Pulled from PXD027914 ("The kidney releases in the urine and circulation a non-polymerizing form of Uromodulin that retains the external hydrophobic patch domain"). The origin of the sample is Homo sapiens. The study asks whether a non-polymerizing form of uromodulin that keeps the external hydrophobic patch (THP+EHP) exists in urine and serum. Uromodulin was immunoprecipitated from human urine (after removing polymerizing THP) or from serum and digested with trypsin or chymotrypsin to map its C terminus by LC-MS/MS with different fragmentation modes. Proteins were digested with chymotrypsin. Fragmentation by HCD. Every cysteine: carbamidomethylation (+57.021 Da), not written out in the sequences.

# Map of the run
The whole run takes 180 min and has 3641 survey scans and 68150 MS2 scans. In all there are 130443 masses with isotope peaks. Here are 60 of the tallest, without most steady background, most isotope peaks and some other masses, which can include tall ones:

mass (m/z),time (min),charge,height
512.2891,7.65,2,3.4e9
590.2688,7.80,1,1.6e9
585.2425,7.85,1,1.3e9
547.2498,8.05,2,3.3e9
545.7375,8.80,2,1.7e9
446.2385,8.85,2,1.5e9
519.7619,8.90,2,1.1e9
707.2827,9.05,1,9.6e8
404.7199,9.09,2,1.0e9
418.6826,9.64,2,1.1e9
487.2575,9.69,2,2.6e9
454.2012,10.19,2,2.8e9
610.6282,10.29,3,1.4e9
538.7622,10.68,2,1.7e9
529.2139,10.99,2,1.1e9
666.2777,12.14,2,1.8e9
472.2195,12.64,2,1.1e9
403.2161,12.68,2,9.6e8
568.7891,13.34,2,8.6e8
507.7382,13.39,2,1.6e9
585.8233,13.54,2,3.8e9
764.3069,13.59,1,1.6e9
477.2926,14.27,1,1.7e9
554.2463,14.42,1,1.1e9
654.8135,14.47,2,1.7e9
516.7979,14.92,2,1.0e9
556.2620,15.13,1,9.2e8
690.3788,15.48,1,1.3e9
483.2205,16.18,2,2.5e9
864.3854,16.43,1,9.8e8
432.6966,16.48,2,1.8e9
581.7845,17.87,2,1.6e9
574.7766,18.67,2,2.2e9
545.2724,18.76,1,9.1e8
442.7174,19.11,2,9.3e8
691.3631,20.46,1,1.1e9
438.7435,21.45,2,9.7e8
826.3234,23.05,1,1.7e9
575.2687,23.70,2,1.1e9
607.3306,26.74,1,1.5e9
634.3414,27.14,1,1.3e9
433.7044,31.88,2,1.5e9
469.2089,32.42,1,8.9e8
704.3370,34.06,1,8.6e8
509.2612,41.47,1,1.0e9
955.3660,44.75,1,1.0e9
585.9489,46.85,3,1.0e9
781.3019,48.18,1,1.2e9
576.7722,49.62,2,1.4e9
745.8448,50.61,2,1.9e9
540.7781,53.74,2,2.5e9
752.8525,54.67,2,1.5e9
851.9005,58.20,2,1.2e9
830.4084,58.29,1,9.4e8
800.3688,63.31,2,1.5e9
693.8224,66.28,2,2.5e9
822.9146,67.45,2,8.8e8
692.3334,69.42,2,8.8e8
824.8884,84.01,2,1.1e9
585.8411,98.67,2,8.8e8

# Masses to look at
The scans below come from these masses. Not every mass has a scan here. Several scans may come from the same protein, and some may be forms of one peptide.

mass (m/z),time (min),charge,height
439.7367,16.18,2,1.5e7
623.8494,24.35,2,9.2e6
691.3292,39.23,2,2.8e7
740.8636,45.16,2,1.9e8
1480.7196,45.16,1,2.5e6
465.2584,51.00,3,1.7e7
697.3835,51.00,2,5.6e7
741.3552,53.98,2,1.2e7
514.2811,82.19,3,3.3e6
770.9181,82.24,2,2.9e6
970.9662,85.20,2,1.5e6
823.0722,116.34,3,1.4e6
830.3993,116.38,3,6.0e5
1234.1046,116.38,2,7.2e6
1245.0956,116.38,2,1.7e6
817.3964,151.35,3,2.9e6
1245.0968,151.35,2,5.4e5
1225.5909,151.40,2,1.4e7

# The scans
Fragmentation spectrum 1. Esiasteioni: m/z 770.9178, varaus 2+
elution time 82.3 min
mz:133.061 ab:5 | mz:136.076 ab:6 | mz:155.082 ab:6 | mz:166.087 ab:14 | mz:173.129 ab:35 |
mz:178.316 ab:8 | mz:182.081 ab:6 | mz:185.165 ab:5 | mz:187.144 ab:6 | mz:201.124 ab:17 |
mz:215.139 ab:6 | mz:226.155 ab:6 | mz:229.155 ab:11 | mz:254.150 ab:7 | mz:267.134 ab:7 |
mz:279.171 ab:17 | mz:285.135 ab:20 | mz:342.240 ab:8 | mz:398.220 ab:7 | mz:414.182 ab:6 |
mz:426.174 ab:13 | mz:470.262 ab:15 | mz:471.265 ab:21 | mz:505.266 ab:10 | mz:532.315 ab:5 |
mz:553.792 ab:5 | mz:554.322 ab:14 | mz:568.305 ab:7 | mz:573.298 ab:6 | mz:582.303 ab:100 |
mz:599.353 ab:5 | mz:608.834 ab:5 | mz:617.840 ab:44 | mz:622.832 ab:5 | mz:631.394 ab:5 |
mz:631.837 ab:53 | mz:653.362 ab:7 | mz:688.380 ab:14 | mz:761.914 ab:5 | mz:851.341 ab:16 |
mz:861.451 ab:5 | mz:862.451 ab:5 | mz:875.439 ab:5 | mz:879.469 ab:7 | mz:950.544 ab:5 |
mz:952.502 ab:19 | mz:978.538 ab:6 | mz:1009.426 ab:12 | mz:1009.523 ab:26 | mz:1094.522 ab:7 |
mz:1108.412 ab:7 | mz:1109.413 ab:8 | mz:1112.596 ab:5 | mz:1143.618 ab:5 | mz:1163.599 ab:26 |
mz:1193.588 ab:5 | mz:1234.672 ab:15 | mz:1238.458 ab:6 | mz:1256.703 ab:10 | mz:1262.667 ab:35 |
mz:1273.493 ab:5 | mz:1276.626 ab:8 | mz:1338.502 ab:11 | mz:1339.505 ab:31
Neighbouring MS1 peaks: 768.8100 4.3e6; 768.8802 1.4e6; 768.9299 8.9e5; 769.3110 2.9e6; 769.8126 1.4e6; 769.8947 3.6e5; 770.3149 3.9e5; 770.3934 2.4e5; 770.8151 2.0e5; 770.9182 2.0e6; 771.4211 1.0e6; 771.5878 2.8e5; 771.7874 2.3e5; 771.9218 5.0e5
Annotation:
y1 +F 166.087
y2 +L 279.171
y5 +PGV 532.315
y11 1143.618
y12 +I 1256.703
b2 +FH 285.135
b3 +I 398.220
b4 +R 554.322
b8 952.502
b9 +G 1009.523
b9^2 505.266
b10^2 +P 553.792
b11 +G 1163.599
b11^2 582.303
b12 +V 1262.667
b12^2 631.837
b13^2 +L 688.380
b11-H2O^2 573.298
b12-H2O^2 622.832
a12 1234.672
precursor-H2O^2 761.914
int GP 155.082
int PGV 254.150
Top candidate: FHIRPATEGPGVLF
Confidence: near certain
Alternative assignments: none in contention
Protein: Collagen alpha-1(XVIII) chain (COL18A1, P39060)

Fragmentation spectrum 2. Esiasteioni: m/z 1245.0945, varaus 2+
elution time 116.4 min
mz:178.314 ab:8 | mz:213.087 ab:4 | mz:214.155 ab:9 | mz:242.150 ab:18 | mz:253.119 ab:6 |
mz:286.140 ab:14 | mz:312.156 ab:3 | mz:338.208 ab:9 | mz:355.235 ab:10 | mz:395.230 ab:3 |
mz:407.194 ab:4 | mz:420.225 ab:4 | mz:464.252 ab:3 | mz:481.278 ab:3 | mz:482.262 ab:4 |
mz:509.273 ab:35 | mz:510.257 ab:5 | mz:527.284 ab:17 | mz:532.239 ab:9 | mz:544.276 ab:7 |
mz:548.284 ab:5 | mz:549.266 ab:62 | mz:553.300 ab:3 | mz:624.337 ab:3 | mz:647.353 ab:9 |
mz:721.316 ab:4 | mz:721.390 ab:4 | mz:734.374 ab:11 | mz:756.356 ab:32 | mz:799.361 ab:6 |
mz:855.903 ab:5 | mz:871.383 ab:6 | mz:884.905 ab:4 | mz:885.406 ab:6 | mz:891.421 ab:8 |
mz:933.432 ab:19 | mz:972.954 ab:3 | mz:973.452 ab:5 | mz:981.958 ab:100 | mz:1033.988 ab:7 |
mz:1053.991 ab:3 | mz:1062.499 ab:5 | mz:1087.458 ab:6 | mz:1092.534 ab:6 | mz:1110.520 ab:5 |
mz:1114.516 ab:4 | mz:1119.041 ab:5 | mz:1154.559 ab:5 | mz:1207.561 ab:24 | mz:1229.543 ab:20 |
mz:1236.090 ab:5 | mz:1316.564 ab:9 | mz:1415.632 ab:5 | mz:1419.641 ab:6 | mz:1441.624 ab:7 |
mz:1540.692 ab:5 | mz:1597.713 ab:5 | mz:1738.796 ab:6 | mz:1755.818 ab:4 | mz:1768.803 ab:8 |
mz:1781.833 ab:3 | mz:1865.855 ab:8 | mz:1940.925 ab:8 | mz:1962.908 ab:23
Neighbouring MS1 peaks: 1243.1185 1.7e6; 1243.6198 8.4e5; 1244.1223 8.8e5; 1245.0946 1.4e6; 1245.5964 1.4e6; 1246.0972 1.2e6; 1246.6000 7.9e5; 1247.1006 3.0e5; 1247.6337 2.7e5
Annotation:
y2 +AY 253.119
y7 734.374
y8 +D[Cation:Na] 871.383
y10 +TD 1087.458
y12 +TQ 1316.564
y13 +V 1415.632
y16 +PQQ 1768.803
y17 +P 1865.855
y18 +P 1962.908
b2 +QL 242.150
b3 +L 355.235
b5 +GD 527.284
b6 +P 624.337
b7 +P 721.390
b16 1755.818
b3-NH3 338.208
b4-NH3 395.230
b5-H2O 509.273
b5-NH3 510.257
b16-NH3 1738.796
a2 214.155
precursor-H2O^2 1236.090
int LGD 286.140
int PDV 312.156
int DPPP 407.194
int PPPQ 420.225
int PDVGL 482.262
int PPPQQ 548.284
int PDVGLA 553.300
int PPPQQV 647.353
Top candidate: QLLGDPPPQQVTQTDDPDVGLAY and a sodium ion in place of a proton (+21.982 Da), position not fixed by the fragments
Confidence: very likely
Alternative assignments: none in contention
Protein: Collagen alpha-1(XVIII) chain (COL18A1, P39060)

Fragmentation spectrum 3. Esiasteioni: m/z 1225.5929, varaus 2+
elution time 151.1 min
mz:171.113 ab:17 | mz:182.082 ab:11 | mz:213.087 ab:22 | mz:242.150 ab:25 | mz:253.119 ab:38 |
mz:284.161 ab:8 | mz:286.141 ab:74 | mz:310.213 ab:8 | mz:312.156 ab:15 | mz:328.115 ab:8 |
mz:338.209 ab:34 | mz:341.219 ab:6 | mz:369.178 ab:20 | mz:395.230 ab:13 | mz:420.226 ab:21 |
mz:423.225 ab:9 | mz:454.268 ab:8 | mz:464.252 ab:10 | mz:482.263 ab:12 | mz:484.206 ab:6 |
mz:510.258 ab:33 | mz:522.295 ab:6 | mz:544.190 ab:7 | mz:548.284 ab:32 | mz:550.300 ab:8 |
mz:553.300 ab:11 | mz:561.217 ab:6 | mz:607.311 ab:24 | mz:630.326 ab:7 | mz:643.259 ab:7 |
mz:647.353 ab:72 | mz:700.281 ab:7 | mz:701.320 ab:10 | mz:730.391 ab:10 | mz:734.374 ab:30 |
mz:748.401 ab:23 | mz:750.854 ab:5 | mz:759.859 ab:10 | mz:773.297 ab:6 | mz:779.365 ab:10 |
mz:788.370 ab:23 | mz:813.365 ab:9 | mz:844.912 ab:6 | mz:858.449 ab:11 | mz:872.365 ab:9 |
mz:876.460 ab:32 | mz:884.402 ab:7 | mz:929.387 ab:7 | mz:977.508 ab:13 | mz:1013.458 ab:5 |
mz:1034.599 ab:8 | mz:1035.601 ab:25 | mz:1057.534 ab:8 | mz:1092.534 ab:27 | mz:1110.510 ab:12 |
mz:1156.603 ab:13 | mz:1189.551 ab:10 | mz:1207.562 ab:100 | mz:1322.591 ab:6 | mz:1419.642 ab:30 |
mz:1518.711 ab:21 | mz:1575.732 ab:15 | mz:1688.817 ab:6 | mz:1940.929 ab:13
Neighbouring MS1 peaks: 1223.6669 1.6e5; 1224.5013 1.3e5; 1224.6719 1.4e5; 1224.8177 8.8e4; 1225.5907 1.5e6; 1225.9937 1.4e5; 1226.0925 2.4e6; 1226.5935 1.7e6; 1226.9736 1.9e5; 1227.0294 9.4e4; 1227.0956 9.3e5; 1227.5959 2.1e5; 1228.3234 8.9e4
Annotation:
y1 +Y 182.082
y2 +A 253.119
y4 +GL 423.225
y5 +V 522.295
y7 +PD 734.374
y18 1940.929
b3 +[Gln->pyro-Glu]-QLL 338.209
b4 +G 395.230
b5 +D 510.258
b6 +P 607.311
b10 1057.534
b11 +V 1156.603
a3 310.213
a5 482.263
int GLA 242.150
int LGD 286.141
int PDV 312.156
int DDP 328.115
int VGLA 341.219
int PDVG 369.178
int PPPQ 420.226
int PPPQQ 548.284
int PPQQV 550.300
int PDVGLA 553.300
int PPPQQV 647.353
Top candidate: [Gln->pyro-Glu]-QLLGDPPPQQVTQTDDPDVGLAY
Confidence: near certain
Alternative assignments: none in contention
Protein: Collagen alpha-1(XVIII) chain (COL18A1, P39060)

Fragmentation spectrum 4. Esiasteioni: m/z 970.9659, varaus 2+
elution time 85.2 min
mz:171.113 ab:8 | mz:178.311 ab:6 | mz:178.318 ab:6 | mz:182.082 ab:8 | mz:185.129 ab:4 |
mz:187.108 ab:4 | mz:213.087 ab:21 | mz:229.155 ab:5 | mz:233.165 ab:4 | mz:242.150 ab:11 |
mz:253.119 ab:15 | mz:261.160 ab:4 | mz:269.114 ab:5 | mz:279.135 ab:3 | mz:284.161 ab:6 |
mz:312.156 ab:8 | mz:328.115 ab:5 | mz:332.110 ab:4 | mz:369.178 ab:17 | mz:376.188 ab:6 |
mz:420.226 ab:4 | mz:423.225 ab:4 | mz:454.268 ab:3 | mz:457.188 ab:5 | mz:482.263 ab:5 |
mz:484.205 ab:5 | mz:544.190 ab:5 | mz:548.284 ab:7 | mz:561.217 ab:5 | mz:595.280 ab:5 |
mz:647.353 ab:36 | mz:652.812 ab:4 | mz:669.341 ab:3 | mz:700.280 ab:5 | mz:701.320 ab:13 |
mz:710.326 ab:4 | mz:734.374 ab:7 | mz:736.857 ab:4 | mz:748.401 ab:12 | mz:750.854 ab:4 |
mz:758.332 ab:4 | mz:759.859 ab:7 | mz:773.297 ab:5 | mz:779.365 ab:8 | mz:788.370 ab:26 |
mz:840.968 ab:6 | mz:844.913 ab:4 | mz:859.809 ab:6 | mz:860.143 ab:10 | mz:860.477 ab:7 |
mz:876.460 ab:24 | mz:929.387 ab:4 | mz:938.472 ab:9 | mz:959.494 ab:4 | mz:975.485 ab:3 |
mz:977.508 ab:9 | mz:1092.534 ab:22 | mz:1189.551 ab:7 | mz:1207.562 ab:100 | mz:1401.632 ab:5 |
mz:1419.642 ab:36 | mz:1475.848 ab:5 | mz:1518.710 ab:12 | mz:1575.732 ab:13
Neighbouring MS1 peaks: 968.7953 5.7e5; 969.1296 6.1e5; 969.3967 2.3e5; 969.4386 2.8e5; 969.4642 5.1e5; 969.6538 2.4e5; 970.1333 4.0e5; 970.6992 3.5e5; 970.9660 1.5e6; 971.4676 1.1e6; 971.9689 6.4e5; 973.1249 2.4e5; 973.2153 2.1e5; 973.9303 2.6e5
Relative to scan 3, the neutral mass is about 509.25 Da lighter. The peaks in common include scan 3's y1, y2, y4 and y7. Moved by the same mass: scan 3's b10 to 548.284 (b5 here), b11 to 647.353 (b6 here).
Annotation:
y1 +Y 182.082
y2 +A 253.119
y4 +GL 423.225
y7 +PDV 734.374
b4 420.226
b5 +Q 548.284
b6 +V 647.353
b7 +T 748.401
b8 +Q 876.460
b9 +T 977.508
b10 +D 1092.534
b11 +D 1207.562
b13 +PD 1419.642
b14 +V 1518.710
b15 +G 1575.732
b9-H2O 959.494
b11-H2O 1189.551
b13-H2O 1401.632
int GL 171.113
int LA 185.129
int DP 213.087
int GLA 242.150
int PDV 312.156
int DDP 328.115
int TDD 332.110
int PDVG 369.178
int PDVGL 482.263
Top candidate: PPPQQVTQTDDPDVGLAY
Confidence: near certain
Alternative assignments: none in contention
Protein: Collagen alpha-1(XVIII) chain (COL18A1, P39060)

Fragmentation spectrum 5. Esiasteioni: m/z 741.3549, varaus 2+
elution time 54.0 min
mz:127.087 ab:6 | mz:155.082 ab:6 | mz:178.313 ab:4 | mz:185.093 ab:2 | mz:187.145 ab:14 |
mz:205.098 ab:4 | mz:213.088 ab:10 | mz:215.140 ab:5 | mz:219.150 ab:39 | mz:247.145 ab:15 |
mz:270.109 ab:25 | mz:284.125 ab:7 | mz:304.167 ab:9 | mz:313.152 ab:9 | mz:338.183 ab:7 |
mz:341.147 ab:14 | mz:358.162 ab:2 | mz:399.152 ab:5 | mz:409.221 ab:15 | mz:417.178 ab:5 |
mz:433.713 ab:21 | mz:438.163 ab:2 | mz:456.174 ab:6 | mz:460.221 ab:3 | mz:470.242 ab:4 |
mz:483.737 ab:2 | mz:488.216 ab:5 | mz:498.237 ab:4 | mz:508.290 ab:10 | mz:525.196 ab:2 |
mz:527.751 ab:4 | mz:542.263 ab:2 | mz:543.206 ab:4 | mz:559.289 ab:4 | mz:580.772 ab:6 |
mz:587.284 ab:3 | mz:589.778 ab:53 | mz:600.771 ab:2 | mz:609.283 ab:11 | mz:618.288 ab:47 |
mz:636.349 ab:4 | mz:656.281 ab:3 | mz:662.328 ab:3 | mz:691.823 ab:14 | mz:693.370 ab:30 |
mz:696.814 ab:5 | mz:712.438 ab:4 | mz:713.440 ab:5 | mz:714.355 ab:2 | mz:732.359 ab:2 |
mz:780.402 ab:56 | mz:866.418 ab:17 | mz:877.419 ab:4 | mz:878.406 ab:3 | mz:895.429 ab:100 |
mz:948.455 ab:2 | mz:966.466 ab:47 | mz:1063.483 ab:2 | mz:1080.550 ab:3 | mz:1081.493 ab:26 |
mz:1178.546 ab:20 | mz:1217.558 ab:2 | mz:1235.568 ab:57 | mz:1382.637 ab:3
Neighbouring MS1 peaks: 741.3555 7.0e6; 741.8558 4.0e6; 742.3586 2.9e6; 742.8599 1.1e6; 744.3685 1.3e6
Annotation:
y2 +RY 338.183
y3 +A 409.221
y4 +V 508.290
y5 +Q 636.349
y6 +G 693.370
y7 +S 780.402
y8 +N[Deamidated] 895.429
y9 +A 966.466
y9^2 483.737
y10 +D 1081.493
y11 +P 1178.546
y11^2 589.778
y12 +G 1235.568
y12^2 618.288
y13 +F 1382.637
y13^2 691.823
b2 +VF 247.145
b3 +G 304.167
b6 +PDA 587.284
y8-H2O 877.419
y8-NH3 878.406
y9-H2O 948.455
y10-H2O 1063.483
y11-H2O^2 580.772
y12-H2O 1217.558
y12-H2O^2 609.283
b5-H2O 498.237
a2 219.150
a6 559.289
precursor-H2O^2 732.359
int GP-CO 127.087
int GP 155.082
int PD-CO 185.093
int FG 205.098
int PD 213.088
int GPD 270.109
int PDA 284.125
int GPDA 341.147
int PDAN[Deamidated] 399.152
int FGPD 417.178
int PDAN[Deamidated]SG 543.206
Top candidate: VFGPDAN[Deamidated]SGQVARY
Confidence: near certain
Alternative assignments: none in contention
Protein: Collagen alpha-1(XVIII) chain (COL18A1, P39060)

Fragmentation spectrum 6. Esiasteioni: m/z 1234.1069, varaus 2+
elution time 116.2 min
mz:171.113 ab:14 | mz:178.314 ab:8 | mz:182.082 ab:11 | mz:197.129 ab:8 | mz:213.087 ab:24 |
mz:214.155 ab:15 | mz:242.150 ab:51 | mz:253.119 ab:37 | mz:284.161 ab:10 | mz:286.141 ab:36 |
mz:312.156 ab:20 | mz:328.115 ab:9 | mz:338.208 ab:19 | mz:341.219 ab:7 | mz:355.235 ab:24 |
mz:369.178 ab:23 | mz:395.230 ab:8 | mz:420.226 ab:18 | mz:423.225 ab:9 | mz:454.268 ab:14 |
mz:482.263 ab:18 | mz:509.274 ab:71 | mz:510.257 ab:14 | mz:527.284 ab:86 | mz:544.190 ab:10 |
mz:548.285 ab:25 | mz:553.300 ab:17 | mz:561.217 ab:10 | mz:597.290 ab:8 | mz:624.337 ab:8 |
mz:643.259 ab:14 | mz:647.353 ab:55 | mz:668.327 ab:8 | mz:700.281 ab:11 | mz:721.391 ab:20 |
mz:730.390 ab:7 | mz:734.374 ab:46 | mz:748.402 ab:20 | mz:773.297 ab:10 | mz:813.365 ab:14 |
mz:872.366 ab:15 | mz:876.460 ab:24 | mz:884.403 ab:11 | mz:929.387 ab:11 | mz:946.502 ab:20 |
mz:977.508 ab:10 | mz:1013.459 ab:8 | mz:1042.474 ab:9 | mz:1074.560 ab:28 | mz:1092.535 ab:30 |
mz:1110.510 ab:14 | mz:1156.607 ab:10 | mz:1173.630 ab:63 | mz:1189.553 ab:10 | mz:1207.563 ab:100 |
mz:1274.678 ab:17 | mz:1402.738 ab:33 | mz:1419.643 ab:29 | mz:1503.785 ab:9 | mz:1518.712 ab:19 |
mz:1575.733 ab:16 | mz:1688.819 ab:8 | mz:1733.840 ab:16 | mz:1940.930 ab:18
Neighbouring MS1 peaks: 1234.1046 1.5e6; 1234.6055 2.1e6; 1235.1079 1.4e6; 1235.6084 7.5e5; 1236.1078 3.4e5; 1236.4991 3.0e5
Relative to scan 3, this peptide measures about 17.03 Da heavier. Shared peaks include that scan's y1, y2, y4, y7 and y18. Shifted by that mass: that scan's b3 to 355.235, b5 to 527.284, b6 to 624.337, b10 to 1074.560, b11 to 1173.630.
Annotation:
y1 +Y 182.082
y2 +A 253.119
y4 +GL 423.225
y7 +PDV 734.374
y18 1940.930
b2 +QL 242.150
b3 +L 355.235
b5 +GD 527.284
b6 +P 624.337
b7 +P 721.391
b9 +PQ 946.502
b10 +Q 1074.560
b11 +V 1173.630
b12 +T 1274.678
b13 +Q 1402.738
b14 +T 1503.785
b16 +DD 1733.840
b3-NH3 338.208
b4-NH3 395.230
b5-H2O 509.274
b5-NH3 510.257
b11-NH3 1156.607
a2 214.155
int LG 171.113
int DP 213.087
int LGD 286.141
int PDV 312.156
int DDP 328.115
int VGLA 341.219
int PDVG 369.178
int PPPQ 420.226
int PDVGL 482.263
int PPPQQ 548.285
int PDVGLA 553.300
int PPPQQV 647.353
Top candidate: QLLGDPPPQQVTQTDDPDVGLAY
Confidence: near certain
Alternative assignments: none in contention
Protein: Collagen alpha-1(XVIII) chain (COL18A1, P39060)

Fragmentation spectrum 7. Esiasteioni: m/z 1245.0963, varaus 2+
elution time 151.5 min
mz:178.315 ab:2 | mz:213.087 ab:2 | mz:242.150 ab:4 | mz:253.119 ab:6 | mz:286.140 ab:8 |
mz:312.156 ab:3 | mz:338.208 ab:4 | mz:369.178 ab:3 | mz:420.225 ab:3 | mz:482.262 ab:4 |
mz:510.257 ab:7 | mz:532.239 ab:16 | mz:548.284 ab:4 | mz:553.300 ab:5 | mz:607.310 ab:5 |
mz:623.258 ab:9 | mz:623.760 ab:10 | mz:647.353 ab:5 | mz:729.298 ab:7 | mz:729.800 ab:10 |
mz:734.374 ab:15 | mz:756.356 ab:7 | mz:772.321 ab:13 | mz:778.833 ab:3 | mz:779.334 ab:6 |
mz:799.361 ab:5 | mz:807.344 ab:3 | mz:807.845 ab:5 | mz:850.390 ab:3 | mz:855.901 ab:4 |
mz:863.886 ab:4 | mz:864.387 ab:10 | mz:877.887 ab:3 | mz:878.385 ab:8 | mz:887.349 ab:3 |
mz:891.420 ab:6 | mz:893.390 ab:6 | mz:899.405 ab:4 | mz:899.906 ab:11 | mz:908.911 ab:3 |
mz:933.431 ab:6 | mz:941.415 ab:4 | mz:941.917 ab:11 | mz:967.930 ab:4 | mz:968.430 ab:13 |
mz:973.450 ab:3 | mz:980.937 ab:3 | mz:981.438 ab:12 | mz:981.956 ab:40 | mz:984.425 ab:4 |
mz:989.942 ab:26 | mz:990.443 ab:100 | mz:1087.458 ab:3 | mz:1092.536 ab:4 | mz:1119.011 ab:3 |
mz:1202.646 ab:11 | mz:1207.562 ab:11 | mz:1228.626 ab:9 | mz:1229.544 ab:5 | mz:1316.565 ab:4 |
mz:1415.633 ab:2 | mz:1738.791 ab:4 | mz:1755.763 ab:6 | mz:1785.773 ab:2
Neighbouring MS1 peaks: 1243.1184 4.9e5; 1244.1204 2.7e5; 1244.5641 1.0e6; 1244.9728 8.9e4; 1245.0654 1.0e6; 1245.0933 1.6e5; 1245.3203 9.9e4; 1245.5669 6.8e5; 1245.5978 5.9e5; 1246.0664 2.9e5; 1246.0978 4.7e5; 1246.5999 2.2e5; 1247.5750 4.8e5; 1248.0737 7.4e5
Annotation:
y2 +AY 253.119
y7 734.374
y10 +TDD[Cation:Na] 1087.458
y12 +TQ 1316.565
y13 +V 1415.633
b2 +QL 242.150
b3-NH3 338.208
b5-NH3 510.257
b6-NH3 607.310
b16-NH3 1738.791
Top candidate: QLLGDPPPQQVTQTDDPDVGLAY, carrying a sodium ion in place of a proton (+21.982 Da) at an undetermined site
Confidence: toss-up
Alternative assignments: none in contention
Protein: Collagen alpha-1(XVIII) chain (COL18A1, P39060), if the peptide is right

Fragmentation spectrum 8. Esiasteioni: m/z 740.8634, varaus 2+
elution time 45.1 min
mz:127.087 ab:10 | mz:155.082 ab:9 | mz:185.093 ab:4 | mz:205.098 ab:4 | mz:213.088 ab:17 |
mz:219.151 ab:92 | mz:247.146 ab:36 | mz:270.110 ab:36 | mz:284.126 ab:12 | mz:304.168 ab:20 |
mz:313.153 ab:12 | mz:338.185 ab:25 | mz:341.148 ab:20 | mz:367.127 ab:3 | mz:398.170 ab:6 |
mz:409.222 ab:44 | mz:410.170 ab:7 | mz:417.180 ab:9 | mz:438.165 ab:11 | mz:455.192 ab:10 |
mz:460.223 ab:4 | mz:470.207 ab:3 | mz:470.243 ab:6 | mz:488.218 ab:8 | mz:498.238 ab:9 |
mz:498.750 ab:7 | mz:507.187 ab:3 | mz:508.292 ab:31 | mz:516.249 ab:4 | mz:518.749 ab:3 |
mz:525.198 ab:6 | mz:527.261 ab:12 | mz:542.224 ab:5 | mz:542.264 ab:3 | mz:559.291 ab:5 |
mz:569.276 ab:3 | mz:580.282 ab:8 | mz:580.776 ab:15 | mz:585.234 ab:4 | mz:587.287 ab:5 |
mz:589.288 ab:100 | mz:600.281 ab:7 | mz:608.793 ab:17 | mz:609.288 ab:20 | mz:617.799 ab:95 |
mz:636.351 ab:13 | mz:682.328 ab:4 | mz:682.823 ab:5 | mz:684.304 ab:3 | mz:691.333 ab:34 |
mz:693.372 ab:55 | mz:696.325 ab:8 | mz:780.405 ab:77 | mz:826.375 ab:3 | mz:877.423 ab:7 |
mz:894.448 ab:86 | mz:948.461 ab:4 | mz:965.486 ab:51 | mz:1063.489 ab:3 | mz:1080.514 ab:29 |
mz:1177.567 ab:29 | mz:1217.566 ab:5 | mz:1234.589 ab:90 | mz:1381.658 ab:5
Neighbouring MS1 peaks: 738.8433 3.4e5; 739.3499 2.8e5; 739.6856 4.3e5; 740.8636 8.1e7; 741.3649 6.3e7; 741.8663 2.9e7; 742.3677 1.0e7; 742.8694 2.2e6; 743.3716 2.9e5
Against scan 5, this peptide measures about 0.98 Da lighter. The peaks in common include scan 5's b3, b6, y2, y3, y4, y5, y6 and y7. Moved by the same mass, divided by the ion's charge: that scan's y8 to 894.448, y9 to 965.486, y10 to 1080.514, y11 to 1177.567, y11^2 to 589.288.
Annotation:
y2 +RY 338.185
y3 +A 409.222
y4 +V 508.292
y5 +Q 636.351
y6 +G 693.372
y7 +S 780.405
y8 +N 894.448
y9 +A 965.486
y10 +D 1080.514
y11 +P 1177.567
y11^2 589.288
y12 +G 1234.589
y12^2 617.799
y13 +F 1381.658
y13^2 691.333
b2 +VF 247.146
b3 +G 304.168
b5 +PD 516.249
b6 +A 587.287
y8-NH3 877.423
y9-NH3 948.461
y10-NH3 1063.489
y11-H2O^2 580.282
y11-NH3^2 580.776
y12-NH3 1217.566
y12-H2O^2 608.793
y12-NH3^2 609.288
y13-H2O^2 682.328
y13-NH3^2 682.823
b5-H2O 498.238
b6-H2O 569.276
b7-NH3 684.304
a2 219.151
a6 559.291
int GP-CO 127.087
int GP 155.082
int PD-CO 185.093
int FG 205.098
int PD 213.088
int GPD 270.110
int PDA 284.126
int GPDA 341.148
int PDAN 398.170
int FGPD 417.180
int PDANSG 542.224
Top candidate: VFGPDANSGQVARY
Confidence: near certain
Alternative assignments: none in contention
Protein: Collagen alpha-1(XVIII) chain (COL18A1, P39060)

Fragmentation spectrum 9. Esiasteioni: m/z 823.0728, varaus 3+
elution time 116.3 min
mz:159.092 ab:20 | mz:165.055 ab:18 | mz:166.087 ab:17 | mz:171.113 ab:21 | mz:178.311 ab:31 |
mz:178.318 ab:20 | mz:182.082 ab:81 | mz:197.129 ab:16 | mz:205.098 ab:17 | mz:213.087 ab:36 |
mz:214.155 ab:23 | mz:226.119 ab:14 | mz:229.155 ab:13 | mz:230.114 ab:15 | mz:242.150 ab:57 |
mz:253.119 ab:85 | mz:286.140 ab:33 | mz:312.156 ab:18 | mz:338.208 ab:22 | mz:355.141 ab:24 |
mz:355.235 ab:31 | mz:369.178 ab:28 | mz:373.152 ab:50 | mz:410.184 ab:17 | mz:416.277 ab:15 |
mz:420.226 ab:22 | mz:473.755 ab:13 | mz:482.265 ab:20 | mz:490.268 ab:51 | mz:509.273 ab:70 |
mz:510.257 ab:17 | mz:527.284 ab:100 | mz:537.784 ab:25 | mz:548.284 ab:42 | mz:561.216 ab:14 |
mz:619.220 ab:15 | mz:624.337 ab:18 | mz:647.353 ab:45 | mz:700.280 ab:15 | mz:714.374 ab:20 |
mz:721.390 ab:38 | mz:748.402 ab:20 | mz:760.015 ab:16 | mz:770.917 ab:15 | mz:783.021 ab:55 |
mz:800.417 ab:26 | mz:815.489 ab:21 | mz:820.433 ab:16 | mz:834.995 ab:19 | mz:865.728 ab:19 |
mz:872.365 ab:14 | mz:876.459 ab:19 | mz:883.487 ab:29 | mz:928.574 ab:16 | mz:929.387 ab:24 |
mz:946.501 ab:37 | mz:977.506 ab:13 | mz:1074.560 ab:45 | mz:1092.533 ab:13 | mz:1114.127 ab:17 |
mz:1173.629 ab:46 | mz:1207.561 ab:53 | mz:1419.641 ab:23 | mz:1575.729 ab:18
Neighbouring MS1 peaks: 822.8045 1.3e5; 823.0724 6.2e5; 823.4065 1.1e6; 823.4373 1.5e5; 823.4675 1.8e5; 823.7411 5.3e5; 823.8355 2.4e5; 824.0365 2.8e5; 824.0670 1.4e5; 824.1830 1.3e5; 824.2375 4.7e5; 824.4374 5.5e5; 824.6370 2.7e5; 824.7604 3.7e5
Same neutral mass as scan 6, in a different charge state and at about the same time. Recurring here: that scan's b5, b6, b7, b9, b10, b11, y1 and y2.
Annotation:
y1 +Y 182.082
y2 +A 253.119
b2 +QL 242.150
b3 +L 355.235
b5 +GD 527.284
b6 +P 624.337
b7 +P 721.390
b9 +PQ 946.501
b10 +Q 1074.560
b11 +V 1173.629
b3-NH3 338.208
b5-H2O 509.273
b5-NH3 510.257
a2 214.155
int LGD 286.140
int PDV 312.156
int PDVG 369.178
int PPPQ 420.226
int PDVGL 482.265
int PPPQQ 548.284
int PPPQQV 647.353
Top candidate: QLLGDPPPQQVTQTDDPDVGLAY
Confidence: very likely
Alternative assignments: none in contention
Protein: Collagen alpha-1(XVIII) chain (COL18A1, P39060)

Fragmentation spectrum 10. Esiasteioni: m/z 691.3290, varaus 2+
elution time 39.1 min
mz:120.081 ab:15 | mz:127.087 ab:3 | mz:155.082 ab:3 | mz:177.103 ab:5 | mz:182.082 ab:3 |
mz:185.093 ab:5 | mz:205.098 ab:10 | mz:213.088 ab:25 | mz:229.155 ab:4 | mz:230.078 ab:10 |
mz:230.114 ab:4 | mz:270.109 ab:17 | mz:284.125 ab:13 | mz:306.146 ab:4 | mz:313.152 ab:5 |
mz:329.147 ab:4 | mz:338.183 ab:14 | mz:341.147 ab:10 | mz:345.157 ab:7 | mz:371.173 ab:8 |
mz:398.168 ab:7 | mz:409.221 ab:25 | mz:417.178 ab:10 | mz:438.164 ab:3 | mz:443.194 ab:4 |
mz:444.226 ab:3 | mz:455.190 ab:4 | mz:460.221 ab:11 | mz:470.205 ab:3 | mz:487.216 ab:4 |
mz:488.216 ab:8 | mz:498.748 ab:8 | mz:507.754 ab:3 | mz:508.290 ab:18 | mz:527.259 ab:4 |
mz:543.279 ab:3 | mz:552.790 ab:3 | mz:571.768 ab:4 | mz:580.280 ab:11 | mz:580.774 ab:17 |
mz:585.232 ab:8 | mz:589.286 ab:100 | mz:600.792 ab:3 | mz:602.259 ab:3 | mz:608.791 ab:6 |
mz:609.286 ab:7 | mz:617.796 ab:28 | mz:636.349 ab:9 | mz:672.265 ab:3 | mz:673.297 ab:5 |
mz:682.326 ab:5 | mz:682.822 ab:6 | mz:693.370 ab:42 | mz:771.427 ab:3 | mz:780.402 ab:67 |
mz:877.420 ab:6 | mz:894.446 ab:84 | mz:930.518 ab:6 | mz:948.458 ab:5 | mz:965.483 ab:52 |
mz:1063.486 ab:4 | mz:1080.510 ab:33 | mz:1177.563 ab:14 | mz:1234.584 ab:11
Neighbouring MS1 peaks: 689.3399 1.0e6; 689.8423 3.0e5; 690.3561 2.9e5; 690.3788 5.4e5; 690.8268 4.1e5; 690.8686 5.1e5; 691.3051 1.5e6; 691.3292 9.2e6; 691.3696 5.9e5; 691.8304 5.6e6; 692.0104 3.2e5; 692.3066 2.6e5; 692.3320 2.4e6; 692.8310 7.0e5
Relative to scan 8, the neutral mass is about 99.07 Da lighter. Shared peaks include that scan's y7, y8, y9, y10, y11, y11^2, y12 and y12^2. Moved by the same mass: scan 8's b3 to 205.098 (b2 here), b5 to 417.178 (b4 here), b6 to 488.216 (b5 here).
Annotation:
y1 +Y 182.082
y2 +R 338.183
y3 +A 409.221
y4 +V 508.290
y5 +Q 636.349
y6 +G 693.370
y7 +S 780.402
y8 +N 894.446
y9 +A 965.483
y10 +D 1080.510
y11 +P 1177.563
y11^2 589.286
y12 +G 1234.584
y12^2 617.796
b2 +FG 205.098
b4 +PD 417.178
b5 +A 488.216
b6 +N 602.259
b12^2 600.792
y8-NH3 877.420
y9-NH3 948.458
y10-NH3 1063.486
y11-H2O^2 580.280
y11-NH3^2 580.774
y12-H2O^2 608.791
y12-NH3^2 609.286
b5-H2O 470.205
b6-NH3 585.232
b7-NH3 672.265
a2 177.103
a5 460.221
precursor-H2O^2 682.326
precursor-NH3^2 682.822
int GP-CO 127.087
int GP 155.082
int PD-CO 185.093
int PD 213.088
int GPD 270.109
int PDA 284.125
int GPDA 341.147
int PDAN 398.168
imm. F 120.081
Top candidate: FGPDANSGQVARY
Confidence: near certain
Alternative assignments: none in contention
Protein: Collagen alpha-1(XVIII) chain (COL18A1, P39060)

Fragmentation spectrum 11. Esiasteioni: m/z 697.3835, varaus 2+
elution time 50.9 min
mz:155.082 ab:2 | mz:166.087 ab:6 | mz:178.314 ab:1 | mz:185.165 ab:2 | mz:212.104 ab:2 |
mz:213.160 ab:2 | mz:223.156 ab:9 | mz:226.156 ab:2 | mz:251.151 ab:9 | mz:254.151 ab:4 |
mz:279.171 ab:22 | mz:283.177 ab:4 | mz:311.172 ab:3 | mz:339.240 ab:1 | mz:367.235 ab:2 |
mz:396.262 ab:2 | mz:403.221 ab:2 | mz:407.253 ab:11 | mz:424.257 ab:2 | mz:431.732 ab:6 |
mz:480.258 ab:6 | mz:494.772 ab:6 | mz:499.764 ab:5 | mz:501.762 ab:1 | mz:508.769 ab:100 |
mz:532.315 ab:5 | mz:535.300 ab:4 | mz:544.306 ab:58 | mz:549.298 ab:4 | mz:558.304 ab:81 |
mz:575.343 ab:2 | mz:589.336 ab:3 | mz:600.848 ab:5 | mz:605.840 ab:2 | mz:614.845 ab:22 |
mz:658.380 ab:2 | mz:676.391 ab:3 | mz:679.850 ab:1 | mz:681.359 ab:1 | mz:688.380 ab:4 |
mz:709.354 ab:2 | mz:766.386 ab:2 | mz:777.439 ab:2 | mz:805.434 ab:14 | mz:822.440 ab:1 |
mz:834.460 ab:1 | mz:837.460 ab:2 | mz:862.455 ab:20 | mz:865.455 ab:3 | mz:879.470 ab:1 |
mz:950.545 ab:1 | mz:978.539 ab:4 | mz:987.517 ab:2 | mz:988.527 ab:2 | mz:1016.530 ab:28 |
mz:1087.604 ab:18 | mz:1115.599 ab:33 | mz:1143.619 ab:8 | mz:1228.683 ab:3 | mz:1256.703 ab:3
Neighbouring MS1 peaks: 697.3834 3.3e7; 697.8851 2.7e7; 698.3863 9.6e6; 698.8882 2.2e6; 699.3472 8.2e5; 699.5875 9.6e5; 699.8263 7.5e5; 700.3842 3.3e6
Relative to scan 1, this peptide measures about 147.07 Da lighter. Shared peaks include scan 1's y1, y2, y5, y11 and y12. Moved by the same mass, divided by the ion's charge: scan 1's b3 to 251.151 (b2 here), b4 to 407.253 (b3 here), b8 to 805.434 (b7 here), b9 to 862.455 (b8 here), b9^2 to 431.732 (b8^2 here).
Annotation:
y1 +F 166.087
y2 +L 279.171
y5 +PGV 532.315
y6 +G 589.336
y10 987.517
y11 +R 1143.619
y12 +I 1256.703
b2 +HI 251.151
b3 +R 407.253
b5 +PA 575.343
b6 +T 676.391
b7 +E 805.434
b7^2 403.221
b8 +G 862.455
b8^2 431.732
b9^2 +P 480.258
b10 +G 1016.530
b10^2 508.769
b11 +V 1115.599
b11^2 558.304
b12 +L 1228.683
b12^2 614.845
b6-H2O 658.380
b10-H2O^2 499.764
b11-H2O^2 549.298
b12-H2O^2 605.840
a2 223.156
a7 777.439
a8 834.460
a11 1087.604
precursor-H2O^2 688.380
int GP 155.082
int VL-CO 185.165
int GPG 212.104
int VL 213.160
int PGV 254.151
int GPGV 311.172
int PGVL 367.235
y10+i 988.527
Top candidate: HIRPATEGPGVLF
Confidence: near certain
Alternative assignments: none in contention
Protein: Collagen alpha-1(XVIII) chain (COL18A1, P39060)

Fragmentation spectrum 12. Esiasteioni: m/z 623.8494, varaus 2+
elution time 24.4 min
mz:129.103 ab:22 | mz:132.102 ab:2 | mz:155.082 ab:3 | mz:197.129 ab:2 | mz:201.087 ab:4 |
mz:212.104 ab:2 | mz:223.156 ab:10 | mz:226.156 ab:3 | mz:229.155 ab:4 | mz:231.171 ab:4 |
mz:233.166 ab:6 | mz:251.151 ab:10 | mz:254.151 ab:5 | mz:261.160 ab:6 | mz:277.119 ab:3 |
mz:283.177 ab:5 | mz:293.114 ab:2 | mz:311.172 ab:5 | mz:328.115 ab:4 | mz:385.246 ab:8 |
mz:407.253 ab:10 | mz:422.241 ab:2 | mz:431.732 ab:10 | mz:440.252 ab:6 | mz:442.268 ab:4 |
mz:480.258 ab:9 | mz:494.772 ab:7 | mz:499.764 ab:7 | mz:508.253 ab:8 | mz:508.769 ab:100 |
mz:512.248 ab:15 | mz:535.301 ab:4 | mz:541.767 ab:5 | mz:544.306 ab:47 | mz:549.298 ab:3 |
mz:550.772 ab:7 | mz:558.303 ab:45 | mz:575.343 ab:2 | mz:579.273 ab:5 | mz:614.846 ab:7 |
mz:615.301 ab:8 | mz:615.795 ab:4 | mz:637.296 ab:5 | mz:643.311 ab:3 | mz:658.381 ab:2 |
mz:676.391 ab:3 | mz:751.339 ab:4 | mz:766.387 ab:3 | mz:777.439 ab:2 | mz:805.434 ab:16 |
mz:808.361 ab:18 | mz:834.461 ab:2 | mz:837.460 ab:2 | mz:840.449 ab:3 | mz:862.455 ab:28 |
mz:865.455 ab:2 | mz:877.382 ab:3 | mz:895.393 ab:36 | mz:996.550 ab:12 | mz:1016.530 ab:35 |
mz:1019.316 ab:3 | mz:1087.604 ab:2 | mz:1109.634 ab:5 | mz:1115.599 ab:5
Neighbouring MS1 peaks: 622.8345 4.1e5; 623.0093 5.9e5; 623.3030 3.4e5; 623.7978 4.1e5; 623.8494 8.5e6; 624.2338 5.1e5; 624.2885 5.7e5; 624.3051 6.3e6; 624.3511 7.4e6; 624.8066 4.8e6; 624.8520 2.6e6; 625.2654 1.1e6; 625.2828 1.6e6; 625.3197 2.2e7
Compared with scan 11, the neutral mass is about 147.07 Da lighter. Shared peaks include that scan's b7, b8, b8^2, b9^2, b10, b10^2, b11 and b11^2. Moved by the same mass: that scan's y2 to 132.102 (y1 here), y5 to 385.246 (y4 here), y6 to 442.268 (y5 here), y10 to 840.449 (y9 here), y11 to 996.550 (y10 here).
Annotation:
y1 +L 132.102
y2 +V 231.171
y4 +PG 385.246
y5 +G 442.268
y9 840.449
y10 +R 996.550
y11 +I 1109.634
b2 +HI 251.151
b3 +R 407.253
b5 +PA 575.343
b6 +T 676.391
b7 +E 805.434
b8 +G 862.455
b8^2 431.732
b9^2 +P 480.258
b10 +G 1016.530
b10^2 508.769
b11 +V 1115.599
b11^2 558.303
b6-H2O 658.381
b10-H2O^2 499.764
b11-H2O^2 549.298
a2 223.156
a7 777.439
a8 834.461
a11 1087.604
precursor-H2O^2 614.846
int GP 155.082
int GPG 212.104
int PGV 254.151
int GPGV 311.172
Top candidate: HIRPATEGPGVL
Confidence: near certain
Alternative assignments: none in contention
Protein: Collagen alpha-1(XVIII) chain (COL18A1, P39060)

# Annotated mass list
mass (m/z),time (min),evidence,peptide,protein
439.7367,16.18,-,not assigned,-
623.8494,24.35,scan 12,HIRPATEGPGVL,COL18A1
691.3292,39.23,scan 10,FGPDANSGQVARY,COL18A1
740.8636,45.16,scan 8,VFGPDANSGQVARY,COL18A1
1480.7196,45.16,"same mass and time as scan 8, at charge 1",VFGPDANSGQVARY,COL18A1
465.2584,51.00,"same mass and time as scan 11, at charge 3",HIRPATEGPGVLF,COL18A1
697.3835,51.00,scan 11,HIRPATEGPGVLF,COL18A1
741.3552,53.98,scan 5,VFGPDAN[Deamidated]SGQVARY,COL18A1
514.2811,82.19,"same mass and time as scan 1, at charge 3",FHIRPATEGPGVLF,COL18A1
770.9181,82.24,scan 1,FHIRPATEGPGVLF,COL18A1
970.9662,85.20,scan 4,PPPQQVTQTDDPDVGLAY,COL18A1
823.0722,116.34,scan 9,QLLGDPPPQQVTQTDDPDVGLAY,COL18A1
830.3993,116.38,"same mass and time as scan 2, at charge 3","QLLGDPPPQQVTQTDDPDVGLAY and a sodium ion in place of a proton (+21.982 Da), position not fixed by the fragments",COL18A1
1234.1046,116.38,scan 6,QLLGDPPPQQVTQTDDPDVGLAY,COL18A1
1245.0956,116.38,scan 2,"QLLGDPPPQQVTQTDDPDVGLAY, carrying a sodium ion in place of a proton (+21.982 Da) at an undetermined site",COL18A1
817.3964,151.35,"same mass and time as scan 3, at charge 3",[Gln->pyro-Glu]-QLLGDPPPQQVTQTDDPDVGLAY,COL18A1
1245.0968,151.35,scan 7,"QLLGDPPPQQVTQTDDPDVGLAY plus a sodium ion in place of a proton (+21.982 Da), site not determined (only a guess)","COL18A1, if the peptide is right"
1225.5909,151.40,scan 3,[Gln->pyro-Glu]-QLLGDPPPQQVTQTDDPDVGLAY,COL18A1

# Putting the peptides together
- Scans 1, 2, 3, 4, 5, 6, 8, 9, 10, 11 and 12: 7 peptides of Collagen alpha-1(XVIII) chain (COL18A1, P39060). These scans cover residues 461-497 and 511-524 of its 1754 residues. Scan 7 may belong here too.